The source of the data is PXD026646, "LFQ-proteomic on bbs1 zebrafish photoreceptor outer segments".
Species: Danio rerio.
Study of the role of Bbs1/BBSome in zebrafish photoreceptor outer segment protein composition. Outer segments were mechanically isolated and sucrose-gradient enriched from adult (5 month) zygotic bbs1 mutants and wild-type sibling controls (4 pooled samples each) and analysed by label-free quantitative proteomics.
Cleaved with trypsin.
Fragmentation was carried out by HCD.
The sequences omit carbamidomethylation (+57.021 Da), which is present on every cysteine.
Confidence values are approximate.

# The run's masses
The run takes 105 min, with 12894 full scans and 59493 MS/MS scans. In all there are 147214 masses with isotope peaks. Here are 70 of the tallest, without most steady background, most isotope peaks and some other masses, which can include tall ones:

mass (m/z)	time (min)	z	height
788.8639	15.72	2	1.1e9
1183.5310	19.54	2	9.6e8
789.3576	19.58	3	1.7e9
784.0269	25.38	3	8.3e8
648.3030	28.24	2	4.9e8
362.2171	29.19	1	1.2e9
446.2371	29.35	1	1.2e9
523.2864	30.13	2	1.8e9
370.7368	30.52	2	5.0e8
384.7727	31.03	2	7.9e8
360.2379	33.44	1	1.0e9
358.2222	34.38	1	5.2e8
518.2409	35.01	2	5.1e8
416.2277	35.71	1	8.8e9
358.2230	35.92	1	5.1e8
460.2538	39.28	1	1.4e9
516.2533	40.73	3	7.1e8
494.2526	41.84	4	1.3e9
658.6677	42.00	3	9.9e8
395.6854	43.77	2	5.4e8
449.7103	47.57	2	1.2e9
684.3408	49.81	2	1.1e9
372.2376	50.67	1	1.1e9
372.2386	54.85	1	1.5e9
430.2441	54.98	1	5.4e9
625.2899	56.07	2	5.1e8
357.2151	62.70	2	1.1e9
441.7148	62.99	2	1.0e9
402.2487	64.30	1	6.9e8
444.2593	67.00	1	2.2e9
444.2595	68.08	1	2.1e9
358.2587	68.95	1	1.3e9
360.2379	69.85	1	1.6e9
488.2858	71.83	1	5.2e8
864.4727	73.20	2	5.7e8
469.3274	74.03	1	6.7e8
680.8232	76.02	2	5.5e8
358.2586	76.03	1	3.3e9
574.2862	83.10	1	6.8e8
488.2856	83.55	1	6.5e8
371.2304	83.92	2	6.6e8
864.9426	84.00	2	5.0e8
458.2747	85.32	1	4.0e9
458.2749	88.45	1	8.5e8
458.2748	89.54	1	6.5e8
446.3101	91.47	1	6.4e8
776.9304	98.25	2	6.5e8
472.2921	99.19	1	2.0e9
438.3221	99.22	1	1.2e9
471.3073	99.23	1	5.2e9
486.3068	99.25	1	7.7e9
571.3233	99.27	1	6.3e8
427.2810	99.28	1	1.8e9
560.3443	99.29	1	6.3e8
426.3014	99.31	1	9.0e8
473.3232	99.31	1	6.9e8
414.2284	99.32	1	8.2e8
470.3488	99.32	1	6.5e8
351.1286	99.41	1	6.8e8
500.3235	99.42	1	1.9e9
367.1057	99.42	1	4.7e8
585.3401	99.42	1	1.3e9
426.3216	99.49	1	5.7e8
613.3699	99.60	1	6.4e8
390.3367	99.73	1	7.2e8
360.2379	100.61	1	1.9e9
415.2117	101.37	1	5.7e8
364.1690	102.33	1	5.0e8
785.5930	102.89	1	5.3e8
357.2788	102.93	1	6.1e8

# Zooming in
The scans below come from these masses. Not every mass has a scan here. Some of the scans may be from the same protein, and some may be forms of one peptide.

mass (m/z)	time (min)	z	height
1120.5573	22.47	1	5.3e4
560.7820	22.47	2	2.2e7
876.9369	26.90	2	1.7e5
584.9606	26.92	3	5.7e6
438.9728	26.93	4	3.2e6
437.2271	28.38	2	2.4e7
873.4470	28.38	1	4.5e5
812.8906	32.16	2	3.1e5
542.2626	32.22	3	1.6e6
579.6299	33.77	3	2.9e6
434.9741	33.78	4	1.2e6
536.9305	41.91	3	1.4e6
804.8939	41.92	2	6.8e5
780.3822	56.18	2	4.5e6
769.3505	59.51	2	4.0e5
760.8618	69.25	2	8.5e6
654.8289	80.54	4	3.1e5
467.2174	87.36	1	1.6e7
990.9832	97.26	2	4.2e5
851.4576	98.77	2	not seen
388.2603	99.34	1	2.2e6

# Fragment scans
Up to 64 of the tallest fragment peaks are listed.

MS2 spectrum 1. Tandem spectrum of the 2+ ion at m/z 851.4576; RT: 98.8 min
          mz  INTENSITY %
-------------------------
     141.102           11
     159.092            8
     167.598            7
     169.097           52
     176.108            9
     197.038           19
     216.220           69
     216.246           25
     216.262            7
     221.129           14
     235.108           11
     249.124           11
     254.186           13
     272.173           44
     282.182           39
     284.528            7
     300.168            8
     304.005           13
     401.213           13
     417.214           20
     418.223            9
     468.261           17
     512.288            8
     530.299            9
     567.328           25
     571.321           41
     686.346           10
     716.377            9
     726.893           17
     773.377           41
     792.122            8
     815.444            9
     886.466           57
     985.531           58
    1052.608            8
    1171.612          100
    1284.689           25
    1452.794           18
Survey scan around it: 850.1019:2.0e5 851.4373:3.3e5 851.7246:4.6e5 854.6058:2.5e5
Proposed peptides:
1. FTPAIWVISDGIEPR picked at isotope +1 (0.99)
Protein: Uncharacterized protein (LOC108180196, A0AC58I3Y3)
Ions assigned: 141.102 is int. PA-CO | 159.092 is immonium W | 169.097 is int. PA | 221.129 is a2+ | 249.124 is b2+ | 272.173 is y2+ | 282.182 is int. PAI | 401.213 is y3+ | 417.214 is b4+ | 468.261 is int. PAIW | 512.288 is b5-H2O+ | 530.299 is b5+ | 567.328 is int. PAIWV | 571.321 is y5+ | 686.346 is y6+ | 716.377 is b6+ | 726.893 is y13++ | 773.377 is y7+ | 815.444 is b7+ | 886.466 is y8+ | 985.531 is y9+ | 1171.612 is y10+ | 1284.689 is y11+ | 1452.794 is y13+

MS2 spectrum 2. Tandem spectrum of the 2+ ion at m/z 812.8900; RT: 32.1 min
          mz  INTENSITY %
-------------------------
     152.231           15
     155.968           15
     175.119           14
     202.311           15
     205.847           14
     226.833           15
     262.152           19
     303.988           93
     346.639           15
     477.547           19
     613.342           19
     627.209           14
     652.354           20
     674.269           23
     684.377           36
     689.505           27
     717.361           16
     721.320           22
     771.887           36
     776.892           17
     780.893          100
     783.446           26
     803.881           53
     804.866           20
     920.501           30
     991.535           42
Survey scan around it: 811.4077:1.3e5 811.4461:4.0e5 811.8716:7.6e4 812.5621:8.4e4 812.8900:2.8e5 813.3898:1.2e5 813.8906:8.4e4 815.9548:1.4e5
Proposed peptides:
1. EEEM[Oxidation]VAHVANNPIR (0.90)
Protein: Phosphodiesterase (pde6c, Q6P4P8)
Ions assigned: 175.119 is y1+ | 613.342 is y5+ | 684.377 is y6+ | 780.893 is p-CH4SO++ | 783.446 is y7+ | 803.881 is p-H2O++ | 920.501 is y8+ | 991.535 is y9+

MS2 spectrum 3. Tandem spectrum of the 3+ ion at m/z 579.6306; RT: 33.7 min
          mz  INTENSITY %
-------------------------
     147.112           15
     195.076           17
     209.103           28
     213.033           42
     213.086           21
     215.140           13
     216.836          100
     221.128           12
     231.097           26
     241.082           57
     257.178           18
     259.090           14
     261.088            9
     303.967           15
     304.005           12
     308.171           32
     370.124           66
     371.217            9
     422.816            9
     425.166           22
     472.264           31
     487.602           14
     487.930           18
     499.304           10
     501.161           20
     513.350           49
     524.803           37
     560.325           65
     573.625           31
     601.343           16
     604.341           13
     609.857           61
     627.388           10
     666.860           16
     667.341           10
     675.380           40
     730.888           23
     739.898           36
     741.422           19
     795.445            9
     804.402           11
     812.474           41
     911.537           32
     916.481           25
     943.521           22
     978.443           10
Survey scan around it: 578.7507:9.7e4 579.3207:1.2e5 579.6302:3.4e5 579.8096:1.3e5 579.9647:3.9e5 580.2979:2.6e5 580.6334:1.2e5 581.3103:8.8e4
Proposed peptides:
1. EEEMVAHVANNPIRK (0.99)
Protein: Phosphodiesterase (pde6c, Q6P4P8)
Ions assigned: 147.112 is y1+ | 209.103 is int. AH | 231.097 is a2+ | 241.082 is b2-H2O+ | 257.178 is y4++ | 259.090 is b2+ | 261.088 is int. EM | 308.171 is int. VAH | 370.124 is b3-H2O+ | 371.217 is y6++ | 501.161 is b4-H2O+ | 513.350 is y4+ | 524.803 is y9++ | 560.325 is y10++ | 573.625 is p-H2O+++ | 601.343 is y11-NH3++ | 609.857 is y11++ | 627.388 is y5+ | 666.860 is y12-NH3++ | 675.380 is y12++ | 730.888 is y13-H2O++ | 739.898 is y13++ | 741.422 is y6+ | 795.445 is y7-NH3+ | 812.474 is y7+ | 911.537 is y8+ | 978.443 is b9-H2O+

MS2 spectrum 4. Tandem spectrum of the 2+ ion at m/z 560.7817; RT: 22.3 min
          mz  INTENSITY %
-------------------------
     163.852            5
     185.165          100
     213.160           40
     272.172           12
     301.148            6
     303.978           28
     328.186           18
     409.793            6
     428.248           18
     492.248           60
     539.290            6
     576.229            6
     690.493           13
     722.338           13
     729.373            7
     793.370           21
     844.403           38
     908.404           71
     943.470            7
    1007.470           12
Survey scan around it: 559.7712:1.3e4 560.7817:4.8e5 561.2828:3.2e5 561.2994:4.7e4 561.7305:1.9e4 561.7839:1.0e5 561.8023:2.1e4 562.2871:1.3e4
Proposed peptides:
1. IVDATEPM[Oxidation]TK (0.99)
Protein: Phosphodiesterase (pde6c, Q6P4P8)
Ions assigned: 185.165 is a2+ | 213.160 is b2+ | 328.186 is b3+ | 428.248 is y4-CH4SO+ | 492.248 is y4+ | 722.338 is y6+ | 729.373 is y7-CH4SO+ | 793.370 is y7+ | 844.403 is y8-CH4SO+ | 908.404 is y8+ | 943.470 is y9-CH4SO+ | 1007.470 is y9+

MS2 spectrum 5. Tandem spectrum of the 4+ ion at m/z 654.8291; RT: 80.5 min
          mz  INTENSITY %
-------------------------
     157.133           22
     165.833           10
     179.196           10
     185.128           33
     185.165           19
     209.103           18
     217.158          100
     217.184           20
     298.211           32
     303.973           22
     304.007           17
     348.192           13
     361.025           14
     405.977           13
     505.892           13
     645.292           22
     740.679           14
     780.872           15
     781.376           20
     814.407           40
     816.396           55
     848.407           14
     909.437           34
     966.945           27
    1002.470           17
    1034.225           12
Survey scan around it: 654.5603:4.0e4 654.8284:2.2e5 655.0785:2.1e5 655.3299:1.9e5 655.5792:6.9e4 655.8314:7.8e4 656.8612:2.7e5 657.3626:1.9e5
Proposed peptides:
1. LALVTDADSVASALHSETPDRYER (0.90)
Protein: Transmembrane protein 63Bb isoform X4 (tmem63bb, A0AC58GR10)
Ions assigned: 157.133 is a2+ | 185.128 is b2+ | 298.211 is b3+ | 645.292 is y10++ | 740.679 is y20+++ | 780.872 is y13++ | 781.376 is y13++ isotope | 816.396 is y14++ | 909.437 is y16++ | 966.945 is y17++ | 1002.470 is y18++

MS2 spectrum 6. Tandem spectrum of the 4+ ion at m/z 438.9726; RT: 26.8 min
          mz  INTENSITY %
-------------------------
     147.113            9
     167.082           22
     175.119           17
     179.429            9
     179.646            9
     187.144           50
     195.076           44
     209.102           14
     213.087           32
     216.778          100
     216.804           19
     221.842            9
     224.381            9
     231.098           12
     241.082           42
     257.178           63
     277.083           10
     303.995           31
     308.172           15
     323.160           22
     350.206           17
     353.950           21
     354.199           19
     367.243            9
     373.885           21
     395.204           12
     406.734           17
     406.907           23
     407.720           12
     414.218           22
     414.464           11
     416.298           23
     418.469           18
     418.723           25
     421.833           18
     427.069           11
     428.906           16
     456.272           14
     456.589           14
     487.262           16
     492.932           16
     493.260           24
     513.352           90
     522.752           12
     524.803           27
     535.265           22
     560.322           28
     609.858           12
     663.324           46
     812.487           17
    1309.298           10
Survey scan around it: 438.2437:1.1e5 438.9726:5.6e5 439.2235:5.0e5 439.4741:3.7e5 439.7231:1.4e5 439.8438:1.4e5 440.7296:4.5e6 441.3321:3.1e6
Against scan 3, this peptide measures about 15.99 Da heavier. Shared peaks include scan 3's y1+, y4+, y4++, y9++, y10++ and y11++.
Proposed peptides:
1. EEEM[Oxidation]VAHVANNPIRK (0.99)
Protein: Phosphodiesterase (pde6c, Q6P4P8)
Ions assigned: 147.113 is y1+ | 231.098 is a2+ | 241.082 is b2-H2O+ | 257.178 is y4++ | 308.172 is int. VAH | 350.206 is y9+++ | 367.243 is int. PIR | 373.885 is y10+++ | 406.907 is y11+++ | 416.298 is y3+ | 456.272 is y8++ | 513.352 is y4+ | 524.803 is y9++ | 560.322 is y10++ | 609.858 is y11++

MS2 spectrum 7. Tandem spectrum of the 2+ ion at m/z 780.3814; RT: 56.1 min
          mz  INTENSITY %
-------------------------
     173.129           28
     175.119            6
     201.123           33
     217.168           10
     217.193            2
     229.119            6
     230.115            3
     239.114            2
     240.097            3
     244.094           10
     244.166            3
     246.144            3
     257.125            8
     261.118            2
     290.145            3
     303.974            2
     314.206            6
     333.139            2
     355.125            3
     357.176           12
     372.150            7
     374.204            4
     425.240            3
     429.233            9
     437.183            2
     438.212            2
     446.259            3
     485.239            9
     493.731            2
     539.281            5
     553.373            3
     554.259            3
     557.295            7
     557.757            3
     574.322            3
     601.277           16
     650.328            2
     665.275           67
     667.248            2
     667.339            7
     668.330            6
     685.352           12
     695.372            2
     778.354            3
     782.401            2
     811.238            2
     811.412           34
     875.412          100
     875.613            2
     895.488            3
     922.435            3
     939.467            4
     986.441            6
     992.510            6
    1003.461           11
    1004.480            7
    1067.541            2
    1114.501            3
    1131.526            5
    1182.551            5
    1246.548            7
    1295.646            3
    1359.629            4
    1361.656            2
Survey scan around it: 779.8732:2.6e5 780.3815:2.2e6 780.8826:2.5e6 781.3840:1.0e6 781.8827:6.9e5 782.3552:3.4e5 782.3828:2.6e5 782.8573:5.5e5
Proposed peptides:
1. TVLDQQPIPMM[Oxidation]DR (0.85)
2. TVLDQQPIPM[Oxidation]MDR (0.10)
Too few site-determining ions to place the modification firmly.
Protein: Phosphodiesterase (pde6c, Q6P4P8)
Ions assigned, assuming the first: 173.129 is a2+ | 175.119 is y1+ | 201.123 is b2+ | 229.119 is int. LD | 244.094 is int. DQ | 257.125 is int. QQ | 290.145 is y2+ | 314.206 is b3+ | 357.176 is int. LDQ | 372.150 is int. DQQ | 429.233 is b4+ | 437.183 is y3+ | 438.212 is y7++ | 493.731 is y8-NH3++ | 539.281 is b5-H2O+ | 557.295 is b5+ | 557.757 is y9-NH3++ | 601.277 is y5-CH4SO+ | 665.275 is y5+ | 667.339 is b6-H2O+ | 668.330 is b6-NH3+ | 685.352 is b6+ | 778.354 is y6+ | 782.401 is b7+ | 811.412 is y7-CH4SO+ | 875.412 is y7+ | 895.488 is b8+ | 939.467 is y8-CH4SO+ | 986.441 is y8-NH3+ | 1003.461 is y8+ | 1114.501 is y9-NH3+ | 1131.526 is y9+ | 1182.551 is y10-CH4SO+ | 1246.548 is y10+ | 1295.646 is y11-CH4SO+ | 1359.629 is y11+

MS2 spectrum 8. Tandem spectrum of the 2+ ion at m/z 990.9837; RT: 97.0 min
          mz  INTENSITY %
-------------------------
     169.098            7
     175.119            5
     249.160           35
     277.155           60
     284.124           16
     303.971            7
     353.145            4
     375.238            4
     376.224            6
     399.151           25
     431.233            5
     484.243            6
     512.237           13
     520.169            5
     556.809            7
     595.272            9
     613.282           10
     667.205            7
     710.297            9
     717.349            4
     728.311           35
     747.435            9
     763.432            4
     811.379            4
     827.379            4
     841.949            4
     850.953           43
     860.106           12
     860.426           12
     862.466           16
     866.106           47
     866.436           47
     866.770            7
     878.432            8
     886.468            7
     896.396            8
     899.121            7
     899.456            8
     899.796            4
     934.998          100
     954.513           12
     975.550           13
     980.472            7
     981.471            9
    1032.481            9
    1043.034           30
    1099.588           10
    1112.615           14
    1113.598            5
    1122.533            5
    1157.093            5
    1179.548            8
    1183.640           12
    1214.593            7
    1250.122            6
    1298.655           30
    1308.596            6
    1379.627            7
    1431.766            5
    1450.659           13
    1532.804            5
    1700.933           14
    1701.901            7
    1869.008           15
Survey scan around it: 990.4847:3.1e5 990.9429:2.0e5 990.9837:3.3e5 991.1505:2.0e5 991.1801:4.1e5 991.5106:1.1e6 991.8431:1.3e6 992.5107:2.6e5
Proposed peptides:
1. VALM[Oxidation]VAAEFWEQGDLER picked at isotope +1 (0.90)
Protein: Phosphodiesterase (pde6c, Q6P4P8)
Ions assigned: 175.119 is y1+ | 431.233 is b4+ | 717.349 is y6+ | 981.471 is p-H2O++ | 1032.481 is y8+ | 1179.548 is y9+ | 1308.596 is y10+ | 1379.627 is y11+ | 1450.659 is y12+

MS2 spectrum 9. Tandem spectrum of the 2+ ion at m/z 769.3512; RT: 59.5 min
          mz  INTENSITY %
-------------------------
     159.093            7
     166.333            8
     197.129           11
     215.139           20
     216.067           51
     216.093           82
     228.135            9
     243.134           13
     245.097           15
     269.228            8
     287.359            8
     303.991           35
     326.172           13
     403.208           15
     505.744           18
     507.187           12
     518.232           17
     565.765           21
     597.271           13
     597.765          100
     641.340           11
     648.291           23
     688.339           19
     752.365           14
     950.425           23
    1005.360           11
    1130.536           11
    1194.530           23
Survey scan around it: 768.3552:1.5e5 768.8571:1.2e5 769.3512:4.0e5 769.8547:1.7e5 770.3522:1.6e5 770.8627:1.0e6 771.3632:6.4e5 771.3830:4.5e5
Proposed peptides:
1. EITPM[Oxidation]FDGLN[Deamidated]NNR (0.95)
Protein: Phosphodiesterase (pde6c, Q6P4P8)
Ions assigned: 215.139 is a2+ | 243.134 is b2+ | 245.097 is int. PM[Oxidation] | 326.172 is b3-H2O+ | 403.208 is y3+ | 518.232 is y4+ | 565.765 is y10-CH4SO++ | 597.765 is y10++ | 648.291 is y11++ | 688.339 is y6+ | 950.425 is y8+ | 1194.530 is y10+

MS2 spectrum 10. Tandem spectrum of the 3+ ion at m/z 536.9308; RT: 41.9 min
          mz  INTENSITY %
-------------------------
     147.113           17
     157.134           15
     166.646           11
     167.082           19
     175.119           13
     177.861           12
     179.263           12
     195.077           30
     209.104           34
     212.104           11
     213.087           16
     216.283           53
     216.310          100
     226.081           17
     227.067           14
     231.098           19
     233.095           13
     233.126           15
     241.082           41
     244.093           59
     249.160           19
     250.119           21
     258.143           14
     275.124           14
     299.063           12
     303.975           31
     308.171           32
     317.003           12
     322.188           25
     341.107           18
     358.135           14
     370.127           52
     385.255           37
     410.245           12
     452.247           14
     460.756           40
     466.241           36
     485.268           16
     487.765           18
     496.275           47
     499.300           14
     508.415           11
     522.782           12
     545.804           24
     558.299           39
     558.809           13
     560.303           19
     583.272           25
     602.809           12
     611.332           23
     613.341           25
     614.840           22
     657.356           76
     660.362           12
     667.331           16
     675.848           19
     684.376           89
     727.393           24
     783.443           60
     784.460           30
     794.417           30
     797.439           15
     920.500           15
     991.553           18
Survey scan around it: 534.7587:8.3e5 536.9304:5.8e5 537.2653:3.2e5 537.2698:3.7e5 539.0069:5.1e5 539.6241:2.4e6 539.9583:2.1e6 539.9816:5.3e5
Compared with scan 2, the neutral mass is about 15.99 Da lighter. Recurring here: scan 2's y1+, y5+, y6+, y7+, y8+ and y9+.
Proposed peptides:
1. EEEMVAHVANNPIR (0.99)
Protein: Phosphodiesterase (pde6c, Q6P4P8)
Ions assigned: 175.119 is y1+ | 231.098 is a2+ | 241.082 is b2-H2O+ | 308.171 is int. VAH | 370.127 is b3-H2O+ | 385.255 is y3+ | 452.247 is y8-NH3++ | 460.756 is y8++ | 487.765 is y9-NH3++ | 496.275 is y9++ | 499.300 is y4+ | 545.804 is y10++ | 602.809 is y11-NH3++ | 611.332 is y11++ | 613.341 is y5+ | 667.331 is y12-NH3++ | 675.848 is y12++ | 684.376 is y6+ | 783.443 is y7+ | 920.500 is y8+ | 991.553 is y9+

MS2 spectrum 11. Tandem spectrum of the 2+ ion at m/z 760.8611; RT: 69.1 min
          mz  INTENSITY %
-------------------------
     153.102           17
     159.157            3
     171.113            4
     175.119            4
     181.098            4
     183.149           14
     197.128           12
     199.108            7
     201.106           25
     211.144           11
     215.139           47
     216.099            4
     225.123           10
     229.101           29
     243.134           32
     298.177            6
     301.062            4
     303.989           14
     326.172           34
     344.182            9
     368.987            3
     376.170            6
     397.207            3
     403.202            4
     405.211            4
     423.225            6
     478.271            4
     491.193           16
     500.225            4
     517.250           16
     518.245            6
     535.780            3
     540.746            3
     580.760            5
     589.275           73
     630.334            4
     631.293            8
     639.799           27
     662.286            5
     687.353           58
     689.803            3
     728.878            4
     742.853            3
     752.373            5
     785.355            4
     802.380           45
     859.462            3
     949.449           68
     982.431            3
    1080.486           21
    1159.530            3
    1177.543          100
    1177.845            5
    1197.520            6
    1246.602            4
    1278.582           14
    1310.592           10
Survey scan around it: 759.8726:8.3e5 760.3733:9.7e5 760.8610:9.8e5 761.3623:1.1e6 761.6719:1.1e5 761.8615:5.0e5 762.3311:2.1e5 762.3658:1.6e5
Against scan 9, the neutral mass is about 16.98 Da lighter. The peaks in common include that scan's b2+ and y3+. Shifted by that mass, divided by the ion's charge: that scan's y10+ to 1177.543, y10++ to 589.275, y11++ to 639.799.
Proposed peptides:
1. EITPMFDGLNNNR (0.99)
Protein: Phosphodiesterase (pde6c, Q6P4P8)
Ions assigned: 171.113 is int. GL | 175.119 is y1+ | 181.098 is int. TP-H2O | 199.108 is int. TP | 201.106 is int. PM-CO | 215.139 is a2+ | 225.123 is b2-H2O+ | 229.101 is int. PM | 243.134 is b2+ | 326.172 is b3-H2O+ | 344.182 is b3+ | 376.170 is int. PMF | 403.202 is y3+ | 423.225 is b4-H2O+ | 491.193 is int. PMFD | 500.225 is y4-NH3+ | 517.250 is y4+ | 540.746 is y9++ | 580.760 is y10-NH3++ | 589.275 is y10++ | 630.334 is y5+ | 639.799 is y11++ | 687.353 is y6+ | 785.355 is y7-NH3+ | 802.380 is y7+ | 949.449 is y8+ | 1080.486 is y9+ | 1159.530 is y10-H2O+ | 1177.543 is y10+ | 1278.582 is y11+

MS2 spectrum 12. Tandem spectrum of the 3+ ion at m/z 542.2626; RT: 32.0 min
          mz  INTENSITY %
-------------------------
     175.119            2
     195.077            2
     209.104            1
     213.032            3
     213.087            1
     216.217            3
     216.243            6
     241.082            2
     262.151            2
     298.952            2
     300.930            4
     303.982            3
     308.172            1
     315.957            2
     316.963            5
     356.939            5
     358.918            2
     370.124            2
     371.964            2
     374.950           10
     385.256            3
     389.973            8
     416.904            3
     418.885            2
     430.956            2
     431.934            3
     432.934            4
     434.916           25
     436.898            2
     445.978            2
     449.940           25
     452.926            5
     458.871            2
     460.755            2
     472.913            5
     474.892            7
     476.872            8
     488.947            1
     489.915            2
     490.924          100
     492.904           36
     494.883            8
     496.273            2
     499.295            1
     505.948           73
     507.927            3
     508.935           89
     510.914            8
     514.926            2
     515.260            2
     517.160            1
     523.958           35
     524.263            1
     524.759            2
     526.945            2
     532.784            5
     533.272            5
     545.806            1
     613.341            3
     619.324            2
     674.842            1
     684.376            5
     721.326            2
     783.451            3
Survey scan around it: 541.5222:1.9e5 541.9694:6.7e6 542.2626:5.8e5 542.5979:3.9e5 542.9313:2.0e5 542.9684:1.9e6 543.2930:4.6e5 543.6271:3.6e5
The same neutral mass as scan 2, at another charge and at about the same time. The peaks in common include that scan's y1+, y5+, y6+ and y7+.
Proposed peptides:
1. EEEM[Oxidation]VAHVANNPIR (0.90)
Protein: Phosphodiesterase (pde6c, Q6P4P8)
Ions assigned: 175.119 is y1+ | 241.082 is b2-H2O+ | 370.124 is b3-H2O+ | 385.256 is y3+ | 460.755 is y8++ | 496.273 is y9++ | 499.295 is y4+ | 517.160 is b4-H2O+ | 545.806 is y10++ | 613.341 is y5+ | 619.324 is y11++ | 674.842 is y12-H2O++ | 684.376 is y6+ | 783.451 is y7+

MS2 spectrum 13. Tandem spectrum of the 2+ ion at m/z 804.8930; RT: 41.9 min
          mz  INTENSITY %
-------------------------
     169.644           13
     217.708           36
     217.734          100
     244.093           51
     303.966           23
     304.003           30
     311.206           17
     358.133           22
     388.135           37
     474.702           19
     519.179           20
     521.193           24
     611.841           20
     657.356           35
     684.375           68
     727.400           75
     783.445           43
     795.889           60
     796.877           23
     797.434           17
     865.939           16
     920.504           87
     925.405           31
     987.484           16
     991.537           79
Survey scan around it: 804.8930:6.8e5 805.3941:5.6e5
The same neutral mass as scan 10, in a different charge state and at about the same time. Recurring here: scan 10's y6+, y7+, y8+ and y9+.
Proposed peptides:
1. EEEMVAHVANNPIR (0.90)
Protein: Phosphodiesterase (pde6c, Q6P4P8)
Ions assigned: 388.135 is b3+ | 519.179 is b4+ | 684.375 is y6+ | 783.445 is y7+ | 795.889 is p-H2O++ | 920.504 is y8+ | 925.405 is b8+ | 991.537 is y9+

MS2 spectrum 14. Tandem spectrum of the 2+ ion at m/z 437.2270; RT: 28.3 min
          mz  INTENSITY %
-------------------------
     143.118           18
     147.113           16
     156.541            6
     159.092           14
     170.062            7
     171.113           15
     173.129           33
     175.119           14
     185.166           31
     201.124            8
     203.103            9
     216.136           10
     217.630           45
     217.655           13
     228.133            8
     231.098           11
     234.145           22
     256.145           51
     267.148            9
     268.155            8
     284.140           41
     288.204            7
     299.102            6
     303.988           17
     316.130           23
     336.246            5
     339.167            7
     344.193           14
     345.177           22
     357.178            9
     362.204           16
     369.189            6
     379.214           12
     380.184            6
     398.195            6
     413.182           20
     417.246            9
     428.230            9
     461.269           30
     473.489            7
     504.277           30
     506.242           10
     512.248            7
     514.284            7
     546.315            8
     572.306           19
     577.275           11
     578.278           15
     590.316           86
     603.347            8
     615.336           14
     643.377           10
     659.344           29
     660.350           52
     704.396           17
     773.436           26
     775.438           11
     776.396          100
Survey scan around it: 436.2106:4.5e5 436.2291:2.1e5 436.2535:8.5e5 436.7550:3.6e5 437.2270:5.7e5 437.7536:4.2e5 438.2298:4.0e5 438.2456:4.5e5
Proposed peptides:
1. PWEVQSK (0.99)
Protein: Phosphodiesterase (pde6c, Q6P4P8)
Ions assigned: 147.113 is y1+ | 159.092 is immonium W | 216.136 is y2-H2O+ | 228.133 is int. VQ | 234.145 is y2+ | 256.145 is a2+ | 284.140 is b2+ | 316.130 is int. WE | 339.167 is int. EVQ-H2O | 344.193 is y3-H2O+ | 345.177 is y3-NH3+ | 357.178 is int. EVQ | 362.204 is y3+ | 380.184 is y6-NH3++ | 413.182 is b3+ | 461.269 is y4+ | 512.248 is b4+ | 572.306 is y5-H2O+ | 590.316 is y5+ | 776.396 is y6+

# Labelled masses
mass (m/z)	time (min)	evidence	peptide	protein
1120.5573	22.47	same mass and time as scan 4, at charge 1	IVDATEPM[Oxidation]TK	pde6c
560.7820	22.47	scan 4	IVDATEPM[Oxidation]TK	pde6c
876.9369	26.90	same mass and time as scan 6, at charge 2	EEEM[Oxidation]VAHVANNPIRK	pde6c
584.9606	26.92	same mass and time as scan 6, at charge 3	EEEM[Oxidation]VAHVANNPIRK	pde6c
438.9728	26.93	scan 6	EEEM[Oxidation]VAHVANNPIRK	pde6c
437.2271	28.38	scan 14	PWEVQSK	pde6c
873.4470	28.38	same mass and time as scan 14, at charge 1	PWEVQSK	pde6c
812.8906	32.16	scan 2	EEEM[Oxidation]VAHVANNPIR	pde6c
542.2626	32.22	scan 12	EEEM[Oxidation]VAHVANNPIR	pde6c
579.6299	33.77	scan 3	EEEMVAHVANNPIRK	pde6c
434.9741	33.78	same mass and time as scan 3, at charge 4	EEEMVAHVANNPIRK	pde6c
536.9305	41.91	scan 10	EEEMVAHVANNPIR	pde6c
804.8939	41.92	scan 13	EEEMVAHVANNPIR	pde6c
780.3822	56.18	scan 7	TVLDQQPIPMM[Oxidation]DR (site uncertain)	pde6c
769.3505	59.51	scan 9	EITPM[Oxidation]FDGLN[Deamidated]NNR	pde6c
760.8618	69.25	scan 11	EITPMFDGLNNNR	pde6c
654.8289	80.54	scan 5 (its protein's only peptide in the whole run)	LALVTDADSVASALHSETPDRYER	tmem63bb (rests on one peptide)
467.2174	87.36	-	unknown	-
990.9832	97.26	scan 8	VALM[Oxidation]VAAEFWEQGDLER picked at isotope +1	pde6c
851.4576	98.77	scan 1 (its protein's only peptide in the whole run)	FTPAIWVISDGIEPR picked at isotope +1	Uncharacterized protein (A0AC58I3Y3) (rests on one peptide)
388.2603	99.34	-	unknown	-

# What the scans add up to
- Scans 2, 3, 4, 6, 7, 8, 9, 10, 11, 12, 13 and 14: 7 peptides of Phosphodiesterase (pde6c, Q6P4P8). These scans cover residues 682-706, 725-761 and 792-804 of its 852 residues.